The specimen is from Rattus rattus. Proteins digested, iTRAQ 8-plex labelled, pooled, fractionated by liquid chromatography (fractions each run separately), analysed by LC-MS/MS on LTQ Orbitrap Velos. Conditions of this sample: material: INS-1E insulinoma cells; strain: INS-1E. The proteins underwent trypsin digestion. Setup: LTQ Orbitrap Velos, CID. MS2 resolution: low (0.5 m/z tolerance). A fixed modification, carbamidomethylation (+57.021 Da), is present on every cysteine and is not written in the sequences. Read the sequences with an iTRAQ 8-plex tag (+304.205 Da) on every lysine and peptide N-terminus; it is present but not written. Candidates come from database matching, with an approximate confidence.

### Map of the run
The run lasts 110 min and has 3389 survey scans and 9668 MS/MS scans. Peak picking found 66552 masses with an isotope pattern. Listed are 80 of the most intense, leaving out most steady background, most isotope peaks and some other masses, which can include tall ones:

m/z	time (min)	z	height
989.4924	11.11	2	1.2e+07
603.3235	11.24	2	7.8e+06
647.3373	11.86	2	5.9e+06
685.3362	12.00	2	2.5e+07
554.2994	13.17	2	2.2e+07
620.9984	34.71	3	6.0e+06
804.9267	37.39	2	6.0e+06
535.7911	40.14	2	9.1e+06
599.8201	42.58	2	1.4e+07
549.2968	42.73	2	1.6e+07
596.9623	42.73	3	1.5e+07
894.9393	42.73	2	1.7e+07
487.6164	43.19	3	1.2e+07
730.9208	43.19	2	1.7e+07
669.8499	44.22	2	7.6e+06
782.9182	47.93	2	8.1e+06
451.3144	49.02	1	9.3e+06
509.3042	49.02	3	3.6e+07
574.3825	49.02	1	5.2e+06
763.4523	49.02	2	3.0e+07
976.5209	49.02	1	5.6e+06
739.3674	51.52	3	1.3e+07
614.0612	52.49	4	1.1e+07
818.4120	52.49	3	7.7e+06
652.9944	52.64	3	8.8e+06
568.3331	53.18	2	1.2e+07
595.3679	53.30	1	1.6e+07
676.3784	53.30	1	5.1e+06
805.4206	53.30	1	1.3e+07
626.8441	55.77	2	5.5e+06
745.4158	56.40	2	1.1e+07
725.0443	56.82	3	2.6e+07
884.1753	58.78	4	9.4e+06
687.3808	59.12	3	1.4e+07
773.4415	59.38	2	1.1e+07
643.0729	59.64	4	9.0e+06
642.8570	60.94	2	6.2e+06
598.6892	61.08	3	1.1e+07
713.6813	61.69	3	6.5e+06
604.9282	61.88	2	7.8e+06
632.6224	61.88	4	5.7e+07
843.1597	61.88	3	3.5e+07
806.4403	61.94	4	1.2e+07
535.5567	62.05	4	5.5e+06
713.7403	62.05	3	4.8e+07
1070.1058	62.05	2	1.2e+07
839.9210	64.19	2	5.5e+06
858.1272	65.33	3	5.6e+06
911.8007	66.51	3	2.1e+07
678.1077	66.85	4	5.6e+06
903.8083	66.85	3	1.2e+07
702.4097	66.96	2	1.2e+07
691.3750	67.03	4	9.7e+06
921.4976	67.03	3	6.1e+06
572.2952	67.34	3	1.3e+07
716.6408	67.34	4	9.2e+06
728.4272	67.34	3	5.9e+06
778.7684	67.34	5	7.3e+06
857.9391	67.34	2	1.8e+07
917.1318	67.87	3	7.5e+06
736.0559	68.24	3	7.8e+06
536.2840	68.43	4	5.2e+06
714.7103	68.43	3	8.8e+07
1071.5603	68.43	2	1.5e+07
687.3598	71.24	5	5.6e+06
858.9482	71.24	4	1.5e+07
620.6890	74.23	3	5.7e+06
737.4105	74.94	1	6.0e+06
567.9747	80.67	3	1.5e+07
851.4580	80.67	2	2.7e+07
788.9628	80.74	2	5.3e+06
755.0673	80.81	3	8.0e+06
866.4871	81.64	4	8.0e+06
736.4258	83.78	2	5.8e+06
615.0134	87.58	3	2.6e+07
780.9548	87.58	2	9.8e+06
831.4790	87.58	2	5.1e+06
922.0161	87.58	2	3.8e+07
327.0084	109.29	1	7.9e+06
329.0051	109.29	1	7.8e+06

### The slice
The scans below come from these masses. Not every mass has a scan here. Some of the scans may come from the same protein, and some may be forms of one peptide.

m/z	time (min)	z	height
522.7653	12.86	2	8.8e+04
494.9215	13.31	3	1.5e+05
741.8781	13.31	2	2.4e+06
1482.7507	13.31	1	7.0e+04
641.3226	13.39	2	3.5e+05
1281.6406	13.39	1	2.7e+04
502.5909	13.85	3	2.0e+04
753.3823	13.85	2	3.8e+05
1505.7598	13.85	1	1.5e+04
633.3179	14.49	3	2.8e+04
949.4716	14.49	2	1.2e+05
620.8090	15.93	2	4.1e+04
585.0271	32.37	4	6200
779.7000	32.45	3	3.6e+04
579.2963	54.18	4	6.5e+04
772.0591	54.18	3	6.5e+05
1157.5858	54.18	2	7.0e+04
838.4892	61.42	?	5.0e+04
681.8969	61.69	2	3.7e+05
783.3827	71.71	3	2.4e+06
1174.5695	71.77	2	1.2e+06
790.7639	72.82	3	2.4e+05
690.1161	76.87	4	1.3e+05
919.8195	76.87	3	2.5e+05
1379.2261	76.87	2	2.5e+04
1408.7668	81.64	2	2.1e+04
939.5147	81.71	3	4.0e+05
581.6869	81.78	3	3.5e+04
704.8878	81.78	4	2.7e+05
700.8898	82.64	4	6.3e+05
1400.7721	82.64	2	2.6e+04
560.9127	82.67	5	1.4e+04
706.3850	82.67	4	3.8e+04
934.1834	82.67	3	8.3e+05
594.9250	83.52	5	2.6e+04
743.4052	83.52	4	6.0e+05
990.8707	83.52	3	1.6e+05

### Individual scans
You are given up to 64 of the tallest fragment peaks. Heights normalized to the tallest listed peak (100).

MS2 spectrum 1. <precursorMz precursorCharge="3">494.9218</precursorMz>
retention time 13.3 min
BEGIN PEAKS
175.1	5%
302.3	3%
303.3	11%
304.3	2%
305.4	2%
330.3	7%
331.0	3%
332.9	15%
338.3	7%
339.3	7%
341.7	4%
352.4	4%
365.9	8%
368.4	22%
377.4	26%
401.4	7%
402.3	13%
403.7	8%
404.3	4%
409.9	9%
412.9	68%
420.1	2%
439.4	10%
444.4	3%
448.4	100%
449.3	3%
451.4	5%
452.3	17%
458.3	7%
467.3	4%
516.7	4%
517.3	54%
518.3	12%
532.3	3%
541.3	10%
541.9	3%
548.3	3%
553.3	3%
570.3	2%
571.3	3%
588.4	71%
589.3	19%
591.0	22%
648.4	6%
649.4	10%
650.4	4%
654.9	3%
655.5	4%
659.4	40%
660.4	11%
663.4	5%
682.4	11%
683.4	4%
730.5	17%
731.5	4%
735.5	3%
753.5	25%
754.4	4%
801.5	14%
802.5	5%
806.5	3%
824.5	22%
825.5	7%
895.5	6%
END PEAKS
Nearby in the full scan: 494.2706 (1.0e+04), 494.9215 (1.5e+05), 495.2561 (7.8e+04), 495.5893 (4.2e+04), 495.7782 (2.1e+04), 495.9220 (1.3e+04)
Candidate peptides:
#1 M(ox)TEAAAADVQR [0.99]
Labelled peaks: 175.1 y_1 | 303.3 y_2 | 330.3 y_6^2 | 365.9 y_7^2 | 377.4 b_4^2 | 401.4 y_8^2 | 402.3 y_3 | 403.7 b_5-H2O^2 | 412.9 b_5^2 | 439.4 b_6-H2O^2 | 448.4 b_6^2 | 452.3 b_1 | 517.3 y_4 | 518.3 y_4 13C | 541.3 b_8^2 | 553.3 b_2 | 588.4 y_5 | 589.3 y_5 13C | 591.0 b_9^2 | 654.9 b_10^2 | 659.4 y_6 | 660.4 y_6 13C | 682.4 b_3 | 683.4 b_3 13C | 730.5 y_7 | 731.5 y_7 13C | 735.5 b_4-H2O | 753.5 b_4 | 754.4 b_4 13C | 801.5 y_8 | 802.5 y_8 13C | 806.5 b_5-H2O | 824.5 b_5 | 825.5 b_5 13C | 895.5 b_6

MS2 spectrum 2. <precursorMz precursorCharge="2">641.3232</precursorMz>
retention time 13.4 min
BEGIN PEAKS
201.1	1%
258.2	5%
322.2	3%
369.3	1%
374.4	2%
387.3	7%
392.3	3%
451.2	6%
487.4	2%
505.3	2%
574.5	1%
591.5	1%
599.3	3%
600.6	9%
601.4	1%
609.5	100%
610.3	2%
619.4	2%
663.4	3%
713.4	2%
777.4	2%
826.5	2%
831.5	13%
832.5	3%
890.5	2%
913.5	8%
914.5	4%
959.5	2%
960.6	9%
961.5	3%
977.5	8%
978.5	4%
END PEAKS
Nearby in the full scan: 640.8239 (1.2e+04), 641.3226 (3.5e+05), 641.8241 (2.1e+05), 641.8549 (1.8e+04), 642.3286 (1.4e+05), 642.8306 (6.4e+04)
Candidate peptides:
#1 SLNPDEM(ox)R [0.99]
Labelled peaks: 322.2 y_2 | 392.3 b_1 | 451.2 y_3 | 487.4 b_2-H2O | 505.3 b_2 | 591.5 a_3 | 619.4 b_3 | 663.4 y_5 | 777.4 y_6 | 831.5 b_5 | 832.5 b_5 13C | 890.5 y_7 | 960.6 b_6 | 961.5 b_6 13C

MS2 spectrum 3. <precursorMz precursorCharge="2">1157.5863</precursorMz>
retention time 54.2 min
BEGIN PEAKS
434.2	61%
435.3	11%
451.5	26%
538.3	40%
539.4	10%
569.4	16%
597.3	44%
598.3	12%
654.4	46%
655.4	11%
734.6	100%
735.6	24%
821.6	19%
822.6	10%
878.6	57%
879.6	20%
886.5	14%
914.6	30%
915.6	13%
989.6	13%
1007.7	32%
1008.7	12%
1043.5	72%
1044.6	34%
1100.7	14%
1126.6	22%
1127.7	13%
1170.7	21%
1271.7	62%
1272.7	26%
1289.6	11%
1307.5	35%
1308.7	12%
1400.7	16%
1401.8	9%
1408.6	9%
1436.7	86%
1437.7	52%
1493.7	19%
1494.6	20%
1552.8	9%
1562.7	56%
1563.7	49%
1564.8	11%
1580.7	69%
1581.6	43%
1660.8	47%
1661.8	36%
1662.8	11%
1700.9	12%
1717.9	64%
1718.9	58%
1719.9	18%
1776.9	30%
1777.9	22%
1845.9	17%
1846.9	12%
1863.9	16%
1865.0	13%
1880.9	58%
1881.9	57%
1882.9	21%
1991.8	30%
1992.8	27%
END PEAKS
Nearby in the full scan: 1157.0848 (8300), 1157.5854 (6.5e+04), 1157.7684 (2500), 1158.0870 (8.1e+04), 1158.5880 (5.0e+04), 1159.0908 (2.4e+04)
Candidate peptides:
#1 EYGPYETYEGSPVSK [0.99]
Labelled peaks: 434.2 b_1 | 435.3 b_1 13C | 451.5 y_1 | 538.3 y_2 | 539.4 y_2 13C | 569.4 a_2 | 597.3 b_2 | 598.3 b_2 13C | 654.4 b_3 | 655.4 b_3 13C | 734.6 y_4 | 735.6 y_4 13C | 821.6 y_5 | 822.6 y_5 13C | 878.6 y_6 | 879.6 y_6 13C | 886.5 a_5 | 914.6 b_5 | 915.6 b_5 13C | 989.6 y_7-H2O | 1007.7 y_7 | 1008.7 y_7 13C | 1043.5 b_6 | 1044.6 b_6 13C | 1126.6 b_7-H2O | 1127.7 b_7-H2O 13C | 1170.7 y_8 | 1271.7 y_9 | 1272.7 y_9 13C | 1289.6 b_8-H2O | 1307.5 b_8 | 1308.7 b_8 13C | 1400.7 y_10 | 1401.8 y_10 13C | 1408.6 a_9 | 1436.7 b_9 | 1437.7 b_9 13C | 1493.7 b_10 | 1494.6 b_10 13C | 1552.8 a_11 | 1562.7 b_11-H2O | 1580.7 b_11 | 1581.6 b_11 13C | 1660.8 y_12 | 1661.8 y_12 13C | 1700.9 y_13-NH3 | 1717.9 y_13 | 1718.9 y_13 13C | 1776.9 b_13 | 1777.9 b_13 13C | 1845.9 b_14-H2O | 1846.9 b_14-H2O 13C | 1863.9 b_14 | 1865.0 b_14 13C | 1880.9 y_14 | 1881.9 y_14 13C

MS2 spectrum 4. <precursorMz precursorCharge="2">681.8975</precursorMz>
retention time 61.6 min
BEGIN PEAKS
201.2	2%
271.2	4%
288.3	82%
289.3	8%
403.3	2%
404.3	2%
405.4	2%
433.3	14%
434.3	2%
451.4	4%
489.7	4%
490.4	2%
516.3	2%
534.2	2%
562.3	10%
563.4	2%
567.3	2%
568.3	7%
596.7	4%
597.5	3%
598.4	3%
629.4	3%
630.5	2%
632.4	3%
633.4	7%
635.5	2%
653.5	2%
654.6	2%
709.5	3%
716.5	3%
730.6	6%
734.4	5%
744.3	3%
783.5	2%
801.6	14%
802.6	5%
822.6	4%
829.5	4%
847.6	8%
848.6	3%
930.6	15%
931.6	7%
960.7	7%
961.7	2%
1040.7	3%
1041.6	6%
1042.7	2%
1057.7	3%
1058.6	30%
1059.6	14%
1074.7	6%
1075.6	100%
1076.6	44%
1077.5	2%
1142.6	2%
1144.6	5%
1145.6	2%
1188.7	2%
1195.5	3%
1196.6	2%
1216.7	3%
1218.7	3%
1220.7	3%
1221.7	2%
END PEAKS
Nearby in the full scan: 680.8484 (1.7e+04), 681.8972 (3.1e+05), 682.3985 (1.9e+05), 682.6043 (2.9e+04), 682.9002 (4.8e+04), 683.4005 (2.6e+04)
Candidate peptides:
#1 QEATLLDLR [0.99]
Labelled peaks: 271.2 y_2-NH3 | 288.3 y_2 | 403.3 y_3 | 433.3 b_1 | 434.3 b_1 13C | 562.3 b_2 | 563.4 b_2 13C | 629.4 y_5 | 633.4 b_3 | 716.5 b_4-H2O | 730.6 y_6 | 734.4 b_4 | 783.5 y_7-H2O | 801.6 y_7 | 802.6 y_7 13C | 829.5 b_5-H2O | 847.6 b_5 | 848.6 b_5 13C | 930.6 y_8 | 931.6 y_8 13C | 960.7 b_6 | 961.7 b_6 13C | 1057.7 b_7-H2O | 1058.6 b_7-NH3 | 1059.6 b_7-NH3 13C | 1075.6 b_7 | 1076.6 b_7 13C | 1188.7 b_8

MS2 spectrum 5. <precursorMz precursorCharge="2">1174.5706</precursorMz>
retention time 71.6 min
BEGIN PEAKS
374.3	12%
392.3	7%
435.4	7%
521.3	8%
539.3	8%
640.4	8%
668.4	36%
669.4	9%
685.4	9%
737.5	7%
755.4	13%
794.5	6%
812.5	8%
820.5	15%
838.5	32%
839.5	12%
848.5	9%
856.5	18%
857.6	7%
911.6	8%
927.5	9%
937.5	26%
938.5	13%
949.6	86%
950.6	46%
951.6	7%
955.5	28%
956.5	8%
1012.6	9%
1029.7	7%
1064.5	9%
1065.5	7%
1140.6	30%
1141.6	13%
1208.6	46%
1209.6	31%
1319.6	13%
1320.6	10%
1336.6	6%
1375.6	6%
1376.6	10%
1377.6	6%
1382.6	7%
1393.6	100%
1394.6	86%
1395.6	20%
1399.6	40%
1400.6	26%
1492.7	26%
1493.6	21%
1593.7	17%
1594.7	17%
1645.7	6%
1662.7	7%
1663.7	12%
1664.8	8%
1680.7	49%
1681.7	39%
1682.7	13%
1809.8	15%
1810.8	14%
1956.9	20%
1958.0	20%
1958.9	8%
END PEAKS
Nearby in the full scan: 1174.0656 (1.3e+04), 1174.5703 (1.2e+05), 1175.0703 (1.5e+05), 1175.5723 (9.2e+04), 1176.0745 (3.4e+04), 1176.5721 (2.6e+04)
Candidate peptides:
#1 SFESTVGQGSDTYSYIFR [0.99]
Labelled peaks: 392.3 b_1 | 435.4 y_3 | 521.3 b_2-H2O | 539.3 b_2 | 640.4 a_3 | 668.4 b_3 | 669.4 b_3 13C | 685.4 y_5 | 737.5 b_4-H2O | 755.4 b_4 | 838.5 b_5-H2O | 839.5 b_5-H2O 13C | 848.5 y_6 | 856.5 b_5 | 857.6 b_5 13C | 927.5 a_6 | 937.5 b_6-H2O | 938.5 b_6-H2O 13C | 949.6 y_7 | 950.6 y_7 13C | 955.5 b_6 | 956.5 b_6 13C | 1012.6 b_7 | 1064.5 y_8 | 1065.5 y_8 13C | 1140.6 b_8 | 1141.6 b_8 13C | 1208.6 y_10 | 1209.6 y_10 13C | 1319.6 y_11-NH3 | 1320.6 y_11-NH3 13C | 1336.6 y_11 | 1375.6 y_12-H2O | 1376.6 y_12-NH3 | 1377.6 y_12-NH3 13C | 1382.6 b_11-NH3 | 1393.6 y_12 | 1394.6 y_12 13C | 1399.6 b_11 | 1400.6 b_11 13C | 1492.7 y_13 | 1493.6 y_13 13C | 1593.7 y_14 | 1594.7 y_14 13C | 1645.7 b_13-H2O | 1662.7 y_15-H2O | 1663.7 b_13 | 1664.8 b_13 13C | 1680.7 y_15 | 1681.7 y_15 13C | 1809.8 y_16 | 1810.8 y_16 13C | 1956.9 y_17 | 1958.0 y_17 13C

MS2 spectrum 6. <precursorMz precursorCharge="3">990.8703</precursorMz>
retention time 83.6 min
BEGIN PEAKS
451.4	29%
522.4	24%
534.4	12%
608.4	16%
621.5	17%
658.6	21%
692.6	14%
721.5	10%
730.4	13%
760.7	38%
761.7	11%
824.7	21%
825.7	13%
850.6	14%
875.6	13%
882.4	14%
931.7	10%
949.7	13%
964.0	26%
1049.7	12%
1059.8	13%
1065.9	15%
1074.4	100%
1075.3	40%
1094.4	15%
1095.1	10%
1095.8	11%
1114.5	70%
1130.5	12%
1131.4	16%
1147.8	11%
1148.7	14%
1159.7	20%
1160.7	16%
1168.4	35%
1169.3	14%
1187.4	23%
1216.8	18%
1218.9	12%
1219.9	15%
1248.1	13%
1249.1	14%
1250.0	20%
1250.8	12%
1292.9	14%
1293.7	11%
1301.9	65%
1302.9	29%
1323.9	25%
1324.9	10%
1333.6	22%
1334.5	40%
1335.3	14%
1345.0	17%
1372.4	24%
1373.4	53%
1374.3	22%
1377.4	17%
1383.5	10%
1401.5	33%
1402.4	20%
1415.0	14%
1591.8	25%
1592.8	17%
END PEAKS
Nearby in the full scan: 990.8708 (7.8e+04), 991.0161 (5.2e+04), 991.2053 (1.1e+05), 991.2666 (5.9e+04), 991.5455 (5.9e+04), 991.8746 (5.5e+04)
Candidate peptides:
#1 SSEIEQAVQSLDRNGIDLLM(ox)K [0.99]
Labelled peaks: 451.4 y_1 | 608.4 b_3 | 721.5 b_4 | 824.7 y_4 | 825.7 y_4 13C | 850.6 b_5 | 931.7 b_14^2 | 1049.7 b_7 | 1074.4 b_17^2 | 1130.5 b_18^2 or b_8-H2O | 1148.7 b_8 | 1187.4 b_19^2 | 1591.8 b_12 | 1592.8 b_12 13C

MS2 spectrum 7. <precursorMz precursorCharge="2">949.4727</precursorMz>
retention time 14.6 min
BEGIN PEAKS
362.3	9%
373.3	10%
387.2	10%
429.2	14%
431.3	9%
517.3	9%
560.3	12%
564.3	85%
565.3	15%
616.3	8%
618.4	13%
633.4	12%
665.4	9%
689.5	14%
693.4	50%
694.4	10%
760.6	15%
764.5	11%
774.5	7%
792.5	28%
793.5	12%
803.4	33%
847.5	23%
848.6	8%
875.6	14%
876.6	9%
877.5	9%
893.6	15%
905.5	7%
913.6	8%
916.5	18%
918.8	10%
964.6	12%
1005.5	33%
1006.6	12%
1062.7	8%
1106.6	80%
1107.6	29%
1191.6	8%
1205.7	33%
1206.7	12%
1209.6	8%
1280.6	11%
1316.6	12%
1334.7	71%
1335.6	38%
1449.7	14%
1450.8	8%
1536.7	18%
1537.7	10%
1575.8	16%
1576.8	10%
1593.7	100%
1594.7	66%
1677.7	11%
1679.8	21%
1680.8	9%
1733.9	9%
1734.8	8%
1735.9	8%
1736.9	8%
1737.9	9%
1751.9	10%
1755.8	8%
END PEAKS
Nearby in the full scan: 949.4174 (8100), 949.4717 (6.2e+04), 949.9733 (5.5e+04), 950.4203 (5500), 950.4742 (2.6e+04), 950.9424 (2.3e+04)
Candidate peptides:
#1 GSDEVTASSAATGTSPR [0.99]
Labelled peaks: 362.3 b_1 | 431.3 b_2-H2O | 517.3 y_5 | 564.3 b_3 | 565.3 b_3 13C | 618.4 y_6 | 665.4 a_4 | 689.5 y_7 | 693.4 b_4 | 694.4 b_4 13C | 760.6 y_8 | 764.5 a_5 | 774.5 b_5-H2O | 792.5 b_5 | 793.5 b_5 13C | 847.5 y_9 | 848.6 y_9 13C | 875.6 b_6-H2O | 876.6 b_6-H2O 13C | 893.6 b_6 | 916.5 y_10-H2O | 964.6 b_7 | 1005.5 y_11 | 1006.6 y_11 13C | 1106.6 y_12 | 1107.6 y_12 13C | 1191.6 b_10-H2O | 1205.7 y_13 | 1206.7 y_13 13C | 1209.6 b_10 | 1280.6 b_11 | 1334.7 y_14 | 1335.6 y_14 13C | 1449.7 y_15 | 1450.8 y_15 13C | 1536.7 y_16 | 1537.7 y_16 13C

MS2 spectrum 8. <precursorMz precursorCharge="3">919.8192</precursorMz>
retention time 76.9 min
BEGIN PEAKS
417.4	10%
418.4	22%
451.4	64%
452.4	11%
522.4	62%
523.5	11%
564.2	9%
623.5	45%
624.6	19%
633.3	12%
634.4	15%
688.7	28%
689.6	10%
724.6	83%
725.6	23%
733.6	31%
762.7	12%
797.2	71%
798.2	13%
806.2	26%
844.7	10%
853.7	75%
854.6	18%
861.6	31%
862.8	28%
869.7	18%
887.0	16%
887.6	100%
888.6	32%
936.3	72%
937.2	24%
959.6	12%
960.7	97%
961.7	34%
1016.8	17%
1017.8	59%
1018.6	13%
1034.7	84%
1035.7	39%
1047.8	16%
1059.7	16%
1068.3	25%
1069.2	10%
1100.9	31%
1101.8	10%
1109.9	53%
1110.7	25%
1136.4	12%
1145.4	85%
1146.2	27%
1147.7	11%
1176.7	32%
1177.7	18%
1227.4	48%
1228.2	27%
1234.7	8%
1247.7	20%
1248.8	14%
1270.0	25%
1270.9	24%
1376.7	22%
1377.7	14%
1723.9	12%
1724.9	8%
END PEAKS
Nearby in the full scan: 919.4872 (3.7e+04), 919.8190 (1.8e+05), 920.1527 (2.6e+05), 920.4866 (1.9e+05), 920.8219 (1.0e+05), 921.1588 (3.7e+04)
Candidate peptides:
#1 LSEVQVSEAEM(ox)SLFYTTAK [0.99]
Labelled peaks: 418.4 b_1 | 451.4 y_1 | 452.4 y_1 13C | 522.4 y_2 | 523.5 y_2 13C | 623.5 y_3 | 634.4 b_3 | 724.6 y_4 | 725.6 y_4 13C | 733.6 b_4 | 762.7 b_11^2 | 797.2 b_12-H2O^2 | 806.2 b_12^2 | 853.7 b_13-H2O^2 | 861.6 b_5 | 869.7 y_5-H2O | 887.6 y_5 | 888.6 y_5 13C | 936.3 b_14^2 | 960.7 b_6 | 961.7 b_6 13C | 1016.8 y_6-H2O | 1017.8 b_15^2 | 1034.7 y_6 | 1035.7 y_6 13C | 1047.8 b_7 | 1068.3 b_16^2 | 1109.9 b_17-H2O^2 | 1145.4 b_18-H2O^2 | 1147.7 y_7 | 1176.7 b_8 | 1177.7 b_8 13C | 1234.7 y_8 | 1247.7 b_9 | 1248.8 b_9 13C | 1376.7 b_10 | 1377.7 b_10 13C | 1723.9 b_13 | 1724.9 b_13 13C

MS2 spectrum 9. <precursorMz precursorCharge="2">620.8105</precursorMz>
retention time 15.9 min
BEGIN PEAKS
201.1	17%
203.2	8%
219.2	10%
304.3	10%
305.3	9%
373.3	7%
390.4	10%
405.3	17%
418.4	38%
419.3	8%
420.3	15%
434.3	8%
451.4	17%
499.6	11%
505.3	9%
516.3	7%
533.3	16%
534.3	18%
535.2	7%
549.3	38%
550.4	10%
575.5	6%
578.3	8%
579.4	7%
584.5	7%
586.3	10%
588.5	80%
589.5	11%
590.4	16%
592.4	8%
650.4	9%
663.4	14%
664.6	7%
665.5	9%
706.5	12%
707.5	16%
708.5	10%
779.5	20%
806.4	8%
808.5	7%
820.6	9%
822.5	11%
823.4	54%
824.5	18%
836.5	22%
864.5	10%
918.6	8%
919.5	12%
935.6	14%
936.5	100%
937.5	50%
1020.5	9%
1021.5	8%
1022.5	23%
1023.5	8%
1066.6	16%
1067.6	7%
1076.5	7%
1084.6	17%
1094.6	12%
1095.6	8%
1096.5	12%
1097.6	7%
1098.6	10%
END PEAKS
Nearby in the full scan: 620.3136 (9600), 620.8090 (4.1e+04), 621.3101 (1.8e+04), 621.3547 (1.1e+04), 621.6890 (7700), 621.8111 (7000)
Candidate peptides:
#1 LCEETER [0.99]
Labelled peaks: 304.3 y_2 | 390.4 a_1 | 405.3 y_3 | 418.4 b_1 | 419.3 b_1 13C | 516.3 y_4-H2O | 534.3 y_4 | 535.2 y_4 13C | 578.3 b_2 | 663.4 y_5 | 707.5 b_3 | 808.5 a_4 | 823.4 y_6 | 824.5 y_6 13C | 836.5 b_4 | 919.5 b_5-H2O | 1066.6 b_6 | 1067.6 b_6 13C

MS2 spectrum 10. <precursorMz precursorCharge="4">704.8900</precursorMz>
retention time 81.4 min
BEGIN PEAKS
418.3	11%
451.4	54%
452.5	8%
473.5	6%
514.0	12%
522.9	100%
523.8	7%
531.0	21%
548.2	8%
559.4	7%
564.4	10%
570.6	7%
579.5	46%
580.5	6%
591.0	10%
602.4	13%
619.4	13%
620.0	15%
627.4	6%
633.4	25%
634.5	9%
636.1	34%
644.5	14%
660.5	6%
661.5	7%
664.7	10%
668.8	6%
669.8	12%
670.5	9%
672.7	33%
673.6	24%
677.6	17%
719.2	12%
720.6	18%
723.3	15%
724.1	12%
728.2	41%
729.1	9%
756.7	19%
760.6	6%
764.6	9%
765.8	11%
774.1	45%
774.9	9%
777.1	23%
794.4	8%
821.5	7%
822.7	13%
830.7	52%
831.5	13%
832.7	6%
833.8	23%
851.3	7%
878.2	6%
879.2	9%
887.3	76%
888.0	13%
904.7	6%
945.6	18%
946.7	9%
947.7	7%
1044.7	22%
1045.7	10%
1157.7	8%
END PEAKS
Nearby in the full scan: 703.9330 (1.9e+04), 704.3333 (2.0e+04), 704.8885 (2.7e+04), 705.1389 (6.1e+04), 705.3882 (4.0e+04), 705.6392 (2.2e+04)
Candidate peptides:
#1 ILATGANVILTTGGIDDM(diox)CLK [0.90]
Labelled peaks: 418.3 b_1 | 451.4 y_1 | 452.5 y_1 13C | 522.9 b_8^2 | 559.4 y_6^2 | 564.4 y_2 | 579.5 b_9^2 | 602.4 b_3 | 636.1 b_10^2 | 644.5 y_8^2 | 672.7 y_9^2 | 677.6 b_11-H2O^2 | 723.3 y_10^2 | 728.2 b_12-H2O^2 | 756.7 b_13-H2O^2 | 760.6 b_5 | 765.8 b_13^2 | 774.1 y_11^2 | 821.5 y_12-H2O^2 | 830.7 y_12^2 | 887.3 y_4 or y_13^2 | 945.6 b_7 | 946.7 b_7 13C | 1044.7 b_8 | 1045.7 b_8 13C | 1157.7 b_9

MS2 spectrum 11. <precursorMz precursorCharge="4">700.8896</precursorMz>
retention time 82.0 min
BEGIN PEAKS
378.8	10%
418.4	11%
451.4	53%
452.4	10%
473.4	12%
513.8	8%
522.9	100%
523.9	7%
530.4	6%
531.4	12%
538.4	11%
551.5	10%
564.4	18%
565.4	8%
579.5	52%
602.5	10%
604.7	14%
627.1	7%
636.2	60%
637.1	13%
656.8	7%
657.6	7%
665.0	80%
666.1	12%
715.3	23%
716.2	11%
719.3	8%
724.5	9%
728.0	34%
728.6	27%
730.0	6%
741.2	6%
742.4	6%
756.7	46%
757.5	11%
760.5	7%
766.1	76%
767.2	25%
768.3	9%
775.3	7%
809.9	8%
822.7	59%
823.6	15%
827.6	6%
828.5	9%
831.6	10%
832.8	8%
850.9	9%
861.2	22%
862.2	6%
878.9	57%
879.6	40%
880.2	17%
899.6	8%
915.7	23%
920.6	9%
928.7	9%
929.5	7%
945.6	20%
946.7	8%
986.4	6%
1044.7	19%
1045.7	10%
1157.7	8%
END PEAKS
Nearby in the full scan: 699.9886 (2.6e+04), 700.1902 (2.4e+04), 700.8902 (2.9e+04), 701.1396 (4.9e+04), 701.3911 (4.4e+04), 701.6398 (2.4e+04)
Relative to scan 10, the neutral mass is about 16.00 Da lighter. Shared peaks include that scan's b_7, b_8, b_8^2, b_9, b_9^2, b_10^2, y_1 and y_2. Moved by the same mass, divided by the ion's charge: that scan's y_6^2 to 551.5, y_9^2 to 665.0, y_10^2 to 715.3, y_11^2 to 766.1, y_12^2 to 822.7.
Candidate peptides:
#1 ILATGANVILTTGGIDDM(ox)CLK [0.99]
Labelled peaks: 418.4 b_1 | 451.4 y_1 | 452.4 y_1 13C | 522.9 b_8^2 | 531.4 b_2 | 551.5 y_6^2 | 564.4 y_2 | 565.4 y_2 13C | 579.5 b_9^2 | 602.5 b_3 | 627.1 b_10-H2O^2 | 636.2 b_10^2 | 665.0 y_9^2 | 715.3 y_10^2 | 724.5 y_3 | 728.0 b_12-H2O^2 | 756.7 b_13-H2O^2 | 760.5 b_5 | 766.1 y_11^2 | 822.7 y_12^2 | 831.6 b_6 | 850.9 b_15^2 | 878.9 y_13^2 | 928.7 y_14^2 | 945.6 b_7 | 946.7 b_7 13C | 986.4 y_5 | 1044.7 b_8 | 1045.7 b_8 13C | 1157.7 b_9

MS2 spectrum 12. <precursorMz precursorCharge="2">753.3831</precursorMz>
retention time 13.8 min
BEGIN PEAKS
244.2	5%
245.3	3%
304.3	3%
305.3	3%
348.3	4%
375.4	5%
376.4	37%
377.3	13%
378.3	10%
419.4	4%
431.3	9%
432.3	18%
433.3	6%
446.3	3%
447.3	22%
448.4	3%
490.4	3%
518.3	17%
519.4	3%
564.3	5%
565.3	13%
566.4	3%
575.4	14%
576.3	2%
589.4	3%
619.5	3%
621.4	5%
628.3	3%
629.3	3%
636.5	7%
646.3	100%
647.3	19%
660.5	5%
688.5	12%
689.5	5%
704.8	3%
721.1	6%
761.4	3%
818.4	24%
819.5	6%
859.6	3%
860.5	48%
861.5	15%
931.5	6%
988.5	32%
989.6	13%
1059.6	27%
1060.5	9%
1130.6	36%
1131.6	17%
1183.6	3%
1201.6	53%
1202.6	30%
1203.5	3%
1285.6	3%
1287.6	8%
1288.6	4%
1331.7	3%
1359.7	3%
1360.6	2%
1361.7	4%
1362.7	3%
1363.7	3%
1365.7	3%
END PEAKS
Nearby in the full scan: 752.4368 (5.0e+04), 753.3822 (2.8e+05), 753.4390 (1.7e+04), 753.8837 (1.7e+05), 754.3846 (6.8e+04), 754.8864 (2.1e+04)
Candidate peptides:
#1 AAAGLGDGGGGGGER [0.99]
Labelled peaks: 304.3 y_2 | 348.3 a_1 | 376.4 b_1 | 377.3 b_1 13C | 419.4 a_2 | 447.3 b_2 | 448.4 b_2 13C | 490.4 a_3 | 518.3 b_3 | 519.4 b_3 13C | 575.4 b_4 | 576.3 b_4 13C | 589.4 y_7 | 628.3 y_8-H2O | 629.3 y_8-NH3 | 646.3 y_8 | 647.3 y_8 13C | 660.5 a_5 | 688.5 b_5 | 689.5 b_5 13C | 761.4 y_9 | 818.4 y_10 | 819.5 y_10 13C | 860.5 b_7 | 861.5 b_7 13C | 931.5 y_11 | 988.5 y_12 | 989.6 y_12 13C | 1059.6 y_13 | 1060.5 y_13 13C | 1130.6 y_14 | 1131.6 y_14 13C | 1331.7 b_14

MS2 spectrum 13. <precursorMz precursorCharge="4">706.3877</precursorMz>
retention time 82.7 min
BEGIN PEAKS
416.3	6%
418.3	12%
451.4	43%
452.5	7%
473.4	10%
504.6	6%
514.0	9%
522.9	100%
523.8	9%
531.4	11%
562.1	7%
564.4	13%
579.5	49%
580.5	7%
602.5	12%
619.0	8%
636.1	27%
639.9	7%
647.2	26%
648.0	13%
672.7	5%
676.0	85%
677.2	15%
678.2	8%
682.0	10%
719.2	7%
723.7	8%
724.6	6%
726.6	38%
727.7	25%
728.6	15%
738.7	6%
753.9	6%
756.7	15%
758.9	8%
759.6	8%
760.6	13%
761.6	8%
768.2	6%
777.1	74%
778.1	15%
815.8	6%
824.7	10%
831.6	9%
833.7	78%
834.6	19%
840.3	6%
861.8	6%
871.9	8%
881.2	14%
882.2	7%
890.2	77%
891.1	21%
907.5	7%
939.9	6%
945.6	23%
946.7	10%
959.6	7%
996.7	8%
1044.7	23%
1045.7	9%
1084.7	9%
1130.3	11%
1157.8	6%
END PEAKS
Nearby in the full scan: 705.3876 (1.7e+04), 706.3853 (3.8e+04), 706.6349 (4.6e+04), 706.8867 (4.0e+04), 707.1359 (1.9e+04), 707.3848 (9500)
Relative to scan 11, the neutral mass is about 21.99 Da heavier. Shared peaks include that scan's b_7, b_8, b_8^2, b_9, b_9^2, b_10^2, y_1 and y_2. Shifted by that mass, divided by the ion's charge: scan 11's y_9^2 to 676.0, y_10^2 to 726.6, y_11^2 to 777.1, y_12^2 to 833.7, y_13^2 to 890.2.
Candidate peptides:
#1 ILATGANVILTTGGIDDM(ox)CLK and a sodium ion in place of a proton (+21.982 Da), position not fixed by the fragments [0.90]
Labelled peaks: 418.3 b_1 | 451.4 y_1 | 452.5 y_1 13C | 522.9 b_8^2 | 531.4 b_2 | 564.4 y_2 | 579.5 b_9^2 | 602.5 b_3 | 619.0 y_7^2 | 636.1 b_10^2 | 676.0 y_9^2 | 726.6 y_10^2 | 756.7 b_13-H2O^2 | 760.6 b_5 | 761.6 b_5 13C | 777.1 y_11^2 | 831.6 b_6 | 833.7 y_12^2 | 890.2 y_13^2 | 945.6 b_7 | 946.7 b_7 13C | 996.7 y_15^2 | 1044.7 b_8 | 1045.7 b_8 13C | 1130.3 b_19^2 | 1157.8 b_9

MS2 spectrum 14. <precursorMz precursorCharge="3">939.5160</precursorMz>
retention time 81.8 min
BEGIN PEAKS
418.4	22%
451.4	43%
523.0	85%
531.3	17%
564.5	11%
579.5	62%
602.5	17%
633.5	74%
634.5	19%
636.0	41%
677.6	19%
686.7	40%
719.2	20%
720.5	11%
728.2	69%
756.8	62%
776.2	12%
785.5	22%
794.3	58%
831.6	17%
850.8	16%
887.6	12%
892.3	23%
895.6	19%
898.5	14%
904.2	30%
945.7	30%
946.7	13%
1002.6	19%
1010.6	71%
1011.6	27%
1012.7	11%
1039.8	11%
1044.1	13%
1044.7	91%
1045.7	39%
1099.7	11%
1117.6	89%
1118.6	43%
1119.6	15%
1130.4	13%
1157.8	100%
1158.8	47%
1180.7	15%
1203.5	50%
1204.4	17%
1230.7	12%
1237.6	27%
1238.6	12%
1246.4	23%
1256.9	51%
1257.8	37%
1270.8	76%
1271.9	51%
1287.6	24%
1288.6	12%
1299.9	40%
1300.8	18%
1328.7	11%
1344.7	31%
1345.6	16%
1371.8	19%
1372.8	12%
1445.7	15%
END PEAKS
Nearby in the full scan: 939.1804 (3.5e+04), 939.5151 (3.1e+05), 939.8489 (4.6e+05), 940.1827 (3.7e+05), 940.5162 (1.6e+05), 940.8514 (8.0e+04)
Same neutral mass as scan 10, in a different charge state and at about the same time. Shared peaks include scan 10's b_1, b_3, b_7, b_8, b_9, b_10^2, y_1 and y_2.
Candidate peptides:
#1 ILATGANVILTTGGIDDM(diox)CLK [0.85]
Labelled peaks: 418.4 b_1 | 451.4 y_1 | 531.3 b_2 | 564.5 y_2 | 602.5 b_3 | 636.0 b_10^2 | 677.6 b_11-H2O^2 | 686.7 b_11^2 | 728.2 b_12-H2O^2 | 794.3 b_14^2 | 831.6 b_6 | 850.8 b_15^2 | 887.6 y_4 | 945.7 b_7 | 946.7 b_7 13C | 1002.6 y_5 | 1044.7 b_8 | 1045.7 b_8 13C | 1117.6 y_6 | 1118.6 y_6 13C | 1157.8 b_9 | 1158.8 b_9 13C | 1230.7 y_7 | 1270.8 b_10 | 1271.9 b_10 13C | 1287.6 y_8 | 1288.6 y_8 13C | 1344.7 y_9 | 1345.6 y_9 13C | 1371.8 b_11 | 1372.8 b_11 13C | 1445.7 y_10

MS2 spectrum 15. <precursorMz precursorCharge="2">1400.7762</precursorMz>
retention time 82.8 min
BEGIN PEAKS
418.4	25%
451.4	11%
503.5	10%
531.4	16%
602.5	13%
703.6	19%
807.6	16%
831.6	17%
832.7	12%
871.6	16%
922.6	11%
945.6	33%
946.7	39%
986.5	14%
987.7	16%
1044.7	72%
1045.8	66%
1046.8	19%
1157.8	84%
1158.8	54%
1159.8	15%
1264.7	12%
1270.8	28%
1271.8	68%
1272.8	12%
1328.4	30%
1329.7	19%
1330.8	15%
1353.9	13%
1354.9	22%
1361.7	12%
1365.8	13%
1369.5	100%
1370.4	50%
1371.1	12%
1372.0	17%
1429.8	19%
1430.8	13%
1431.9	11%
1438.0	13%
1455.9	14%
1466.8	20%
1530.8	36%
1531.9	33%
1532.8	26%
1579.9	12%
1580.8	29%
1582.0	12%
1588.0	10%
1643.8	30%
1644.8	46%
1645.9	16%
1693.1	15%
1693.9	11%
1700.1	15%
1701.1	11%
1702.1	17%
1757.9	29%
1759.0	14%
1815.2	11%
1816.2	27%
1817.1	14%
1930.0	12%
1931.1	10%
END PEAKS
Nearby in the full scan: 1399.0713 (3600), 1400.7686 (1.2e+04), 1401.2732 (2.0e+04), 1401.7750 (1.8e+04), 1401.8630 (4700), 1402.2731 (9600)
Same neutral mass as scan 11, in a different charge state. The peaks in common include scan 11's b_2, b_3, b_6, b_7, b_8, b_9, y_1 and y_5.
Candidate peptides:
#1 ILATGANVILTTGGIDDM(ox)CLK [0.99]
Labelled peaks: 418.4 b_1 | 451.4 y_1 | 503.5 a_2 | 531.4 b_2 | 602.5 b_3 | 703.6 b_4 | 831.6 b_6 | 871.6 y_4 | 945.6 b_7 | 986.5 y_5 | 1044.7 b_8 | 1157.8 b_9 | 1158.8 b_9 13C | 1270.8 b_10 | 1271.8 y_8 | 1272.8 y_8 13C | 1328.4 y_9 | 1353.9 b_11-H2O | 1354.9 b_11-NH3 | 1372.0 b_11 | 1429.8 y_10 | 1430.8 y_10 13C | 1455.9 b_12-NH3 | 1530.8 y_11 | 1531.9 y_11 13C | 1643.8 y_12 | 1700.1 b_15 | 1701.1 b_15 13C | 1815.2 b_16 | 1930.0 b_17 | 1931.1 b_17 13C

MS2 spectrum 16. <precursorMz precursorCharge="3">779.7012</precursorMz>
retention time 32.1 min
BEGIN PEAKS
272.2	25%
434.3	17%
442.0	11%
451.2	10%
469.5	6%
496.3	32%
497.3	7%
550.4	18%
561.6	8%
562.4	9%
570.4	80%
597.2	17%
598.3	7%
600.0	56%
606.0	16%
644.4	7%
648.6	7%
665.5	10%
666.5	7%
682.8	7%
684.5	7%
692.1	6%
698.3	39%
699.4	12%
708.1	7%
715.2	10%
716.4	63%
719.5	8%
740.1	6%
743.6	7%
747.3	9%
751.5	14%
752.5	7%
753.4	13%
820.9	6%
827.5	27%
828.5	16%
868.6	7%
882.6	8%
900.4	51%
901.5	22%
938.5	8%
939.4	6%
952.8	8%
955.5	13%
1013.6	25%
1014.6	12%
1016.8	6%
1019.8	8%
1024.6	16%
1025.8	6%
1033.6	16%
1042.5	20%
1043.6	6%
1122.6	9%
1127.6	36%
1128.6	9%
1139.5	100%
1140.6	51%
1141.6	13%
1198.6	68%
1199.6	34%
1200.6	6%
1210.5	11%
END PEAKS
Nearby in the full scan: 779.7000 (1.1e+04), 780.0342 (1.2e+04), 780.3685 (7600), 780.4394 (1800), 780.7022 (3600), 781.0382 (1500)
Candidate peptides:
#1 EYSSELNAPSQESDSHPR [0.99]
Labelled peaks: 272.2 y_2 | 434.3 b_1 | 496.3 y_4 | 497.3 y_4 13C | 570.4 y_10^2 | 600.0 b_8^2 | 606.0 y_11^2 | 648.6 b_9^2 | 682.8 b_10-H2O^2 | 684.5 b_3 | 692.1 b_10^2 | 698.3 y_6 | 699.4 y_6 13C | 719.5 y_13^2 | 753.4 b_4-H2O | 827.5 y_7 or y_15^2 | 900.4 b_5 | 901.5 b_5 13C | 938.5 y_8-NH3 | 939.4 y_8-NH3 13C | 955.5 y_8 | 1013.6 b_6 | 1014.6 b_6 13C | 1024.6 b_16-H2O^2 | 1033.6 b_16^2 | 1042.5 y_9 | 1043.6 y_9 13C | 1127.6 b_7 | 1128.6 b_7 13C | 1139.5 y_10 | 1140.6 y_10 13C | 1198.6 b_8 | 1199.6 b_8 13C | 1210.5 y_11

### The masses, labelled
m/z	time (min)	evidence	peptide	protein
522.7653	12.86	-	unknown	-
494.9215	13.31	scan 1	M(ox)TEAAAADVQR	Cndp2
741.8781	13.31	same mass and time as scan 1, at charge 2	M(ox)TEAAAADVQR	Cndp2
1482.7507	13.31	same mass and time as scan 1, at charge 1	M(ox)TEAAAADVQR	Cndp2
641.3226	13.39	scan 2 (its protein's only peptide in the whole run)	SLNPDEM(ox)R	Kpna1 (rests on one peptide)
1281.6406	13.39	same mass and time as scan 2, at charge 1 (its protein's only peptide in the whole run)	SLNPDEM(ox)R	Kpna1 (rests on one peptide)
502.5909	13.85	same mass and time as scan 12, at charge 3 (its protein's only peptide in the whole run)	AAAGLGDGGGGGGER	Rufy1 (rests on one peptide)
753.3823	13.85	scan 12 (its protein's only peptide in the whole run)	AAAGLGDGGGGGGER	Rufy1 (rests on one peptide)
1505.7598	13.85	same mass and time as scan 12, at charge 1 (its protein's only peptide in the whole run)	AAAGLGDGGGGGGER	Rufy1 (rests on one peptide)
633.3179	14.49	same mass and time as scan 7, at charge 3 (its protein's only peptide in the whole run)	GSDEVTASSAATGTSPR	Cast (rests on one peptide)
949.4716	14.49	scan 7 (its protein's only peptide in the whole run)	GSDEVTASSAATGTSPR	Cast (rests on one peptide)
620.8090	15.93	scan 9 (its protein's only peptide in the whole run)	LCEETER	Dnm3 (rests on one peptide)
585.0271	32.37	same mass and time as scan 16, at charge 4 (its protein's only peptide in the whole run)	EYSSELNAPSQESDSHPR	Rbm25 (rests on one peptide)
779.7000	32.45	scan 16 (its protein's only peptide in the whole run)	EYSSELNAPSQESDSHPR	Rbm25 (rests on one peptide)
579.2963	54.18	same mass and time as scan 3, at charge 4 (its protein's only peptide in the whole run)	EYGPYETYEGSPVSK	Rrm1 (rests on one peptide)
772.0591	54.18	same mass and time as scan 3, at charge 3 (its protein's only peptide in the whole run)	EYGPYETYEGSPVSK	Rrm1 (rests on one peptide)
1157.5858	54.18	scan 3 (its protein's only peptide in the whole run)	EYGPYETYEGSPVSK	Rrm1 (rests on one peptide)
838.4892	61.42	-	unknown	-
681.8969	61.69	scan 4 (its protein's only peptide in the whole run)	QEATLLDLR	Trappc10 (rests on one peptide)
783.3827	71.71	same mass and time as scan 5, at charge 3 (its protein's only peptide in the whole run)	SFESTVGQGSDTYSYIFR	M6pr (rests on one peptide)
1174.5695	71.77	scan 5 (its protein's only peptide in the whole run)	SFESTVGQGSDTYSYIFR	M6pr (rests on one peptide)
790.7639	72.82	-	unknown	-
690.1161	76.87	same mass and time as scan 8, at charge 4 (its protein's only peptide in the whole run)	LSEVQVSEAEM(ox)SLFYTTAK	Dhx37 (rests on one peptide)
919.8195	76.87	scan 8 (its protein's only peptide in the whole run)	LSEVQVSEAEM(ox)SLFYTTAK	Dhx37 (rests on one peptide)
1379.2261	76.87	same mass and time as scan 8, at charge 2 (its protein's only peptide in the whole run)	LSEVQVSEAEM(ox)SLFYTTAK	Dhx37 (rests on one peptide)
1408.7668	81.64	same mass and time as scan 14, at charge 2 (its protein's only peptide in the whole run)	ILATGANVILTTGGIDDM(diox)CLK	Tcp1 (rests on one peptide)
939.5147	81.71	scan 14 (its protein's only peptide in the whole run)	ILATGANVILTTGGIDDM(diox)CLK	Tcp1 (rests on one peptide)
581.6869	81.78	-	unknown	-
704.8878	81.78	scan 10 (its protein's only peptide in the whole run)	ILATGANVILTTGGIDDM(diox)CLK	Tcp1 (rests on one peptide)
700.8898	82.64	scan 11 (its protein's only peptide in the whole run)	ILATGANVILTTGGIDDM(ox)CLK	Tcp1 (rests on one peptide)
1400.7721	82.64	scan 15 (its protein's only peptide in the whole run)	ILATGANVILTTGGIDDM(ox)CLK	Tcp1 (rests on one peptide)
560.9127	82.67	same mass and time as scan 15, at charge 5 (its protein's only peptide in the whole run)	ILATGANVILTTGGIDDM(ox)CLK	Tcp1 (rests on one peptide)
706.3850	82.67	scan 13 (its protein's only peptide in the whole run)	ILATGANVILTTGGIDDM(ox)CLK + a sodium ion in place of a proton (+21.982 Da) (site open)	Tcp1 (rests on one peptide)
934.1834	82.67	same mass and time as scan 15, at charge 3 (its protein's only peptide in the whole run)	ILATGANVILTTGGIDDM(ox)CLK	Tcp1 (rests on one peptide)
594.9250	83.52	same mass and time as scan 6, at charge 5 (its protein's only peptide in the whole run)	SSEIEQAVQSLDRNGIDLLM(ox)K	Arpc5l (rests on one peptide)
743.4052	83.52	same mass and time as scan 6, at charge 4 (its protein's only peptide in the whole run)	SSEIEQAVQSLDRNGIDLLM(ox)K	Arpc5l (rests on one peptide)
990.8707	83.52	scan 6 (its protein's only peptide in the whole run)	SSEIEQAVQSLDRNGIDLLM(ox)K	Arpc5l (rests on one peptide)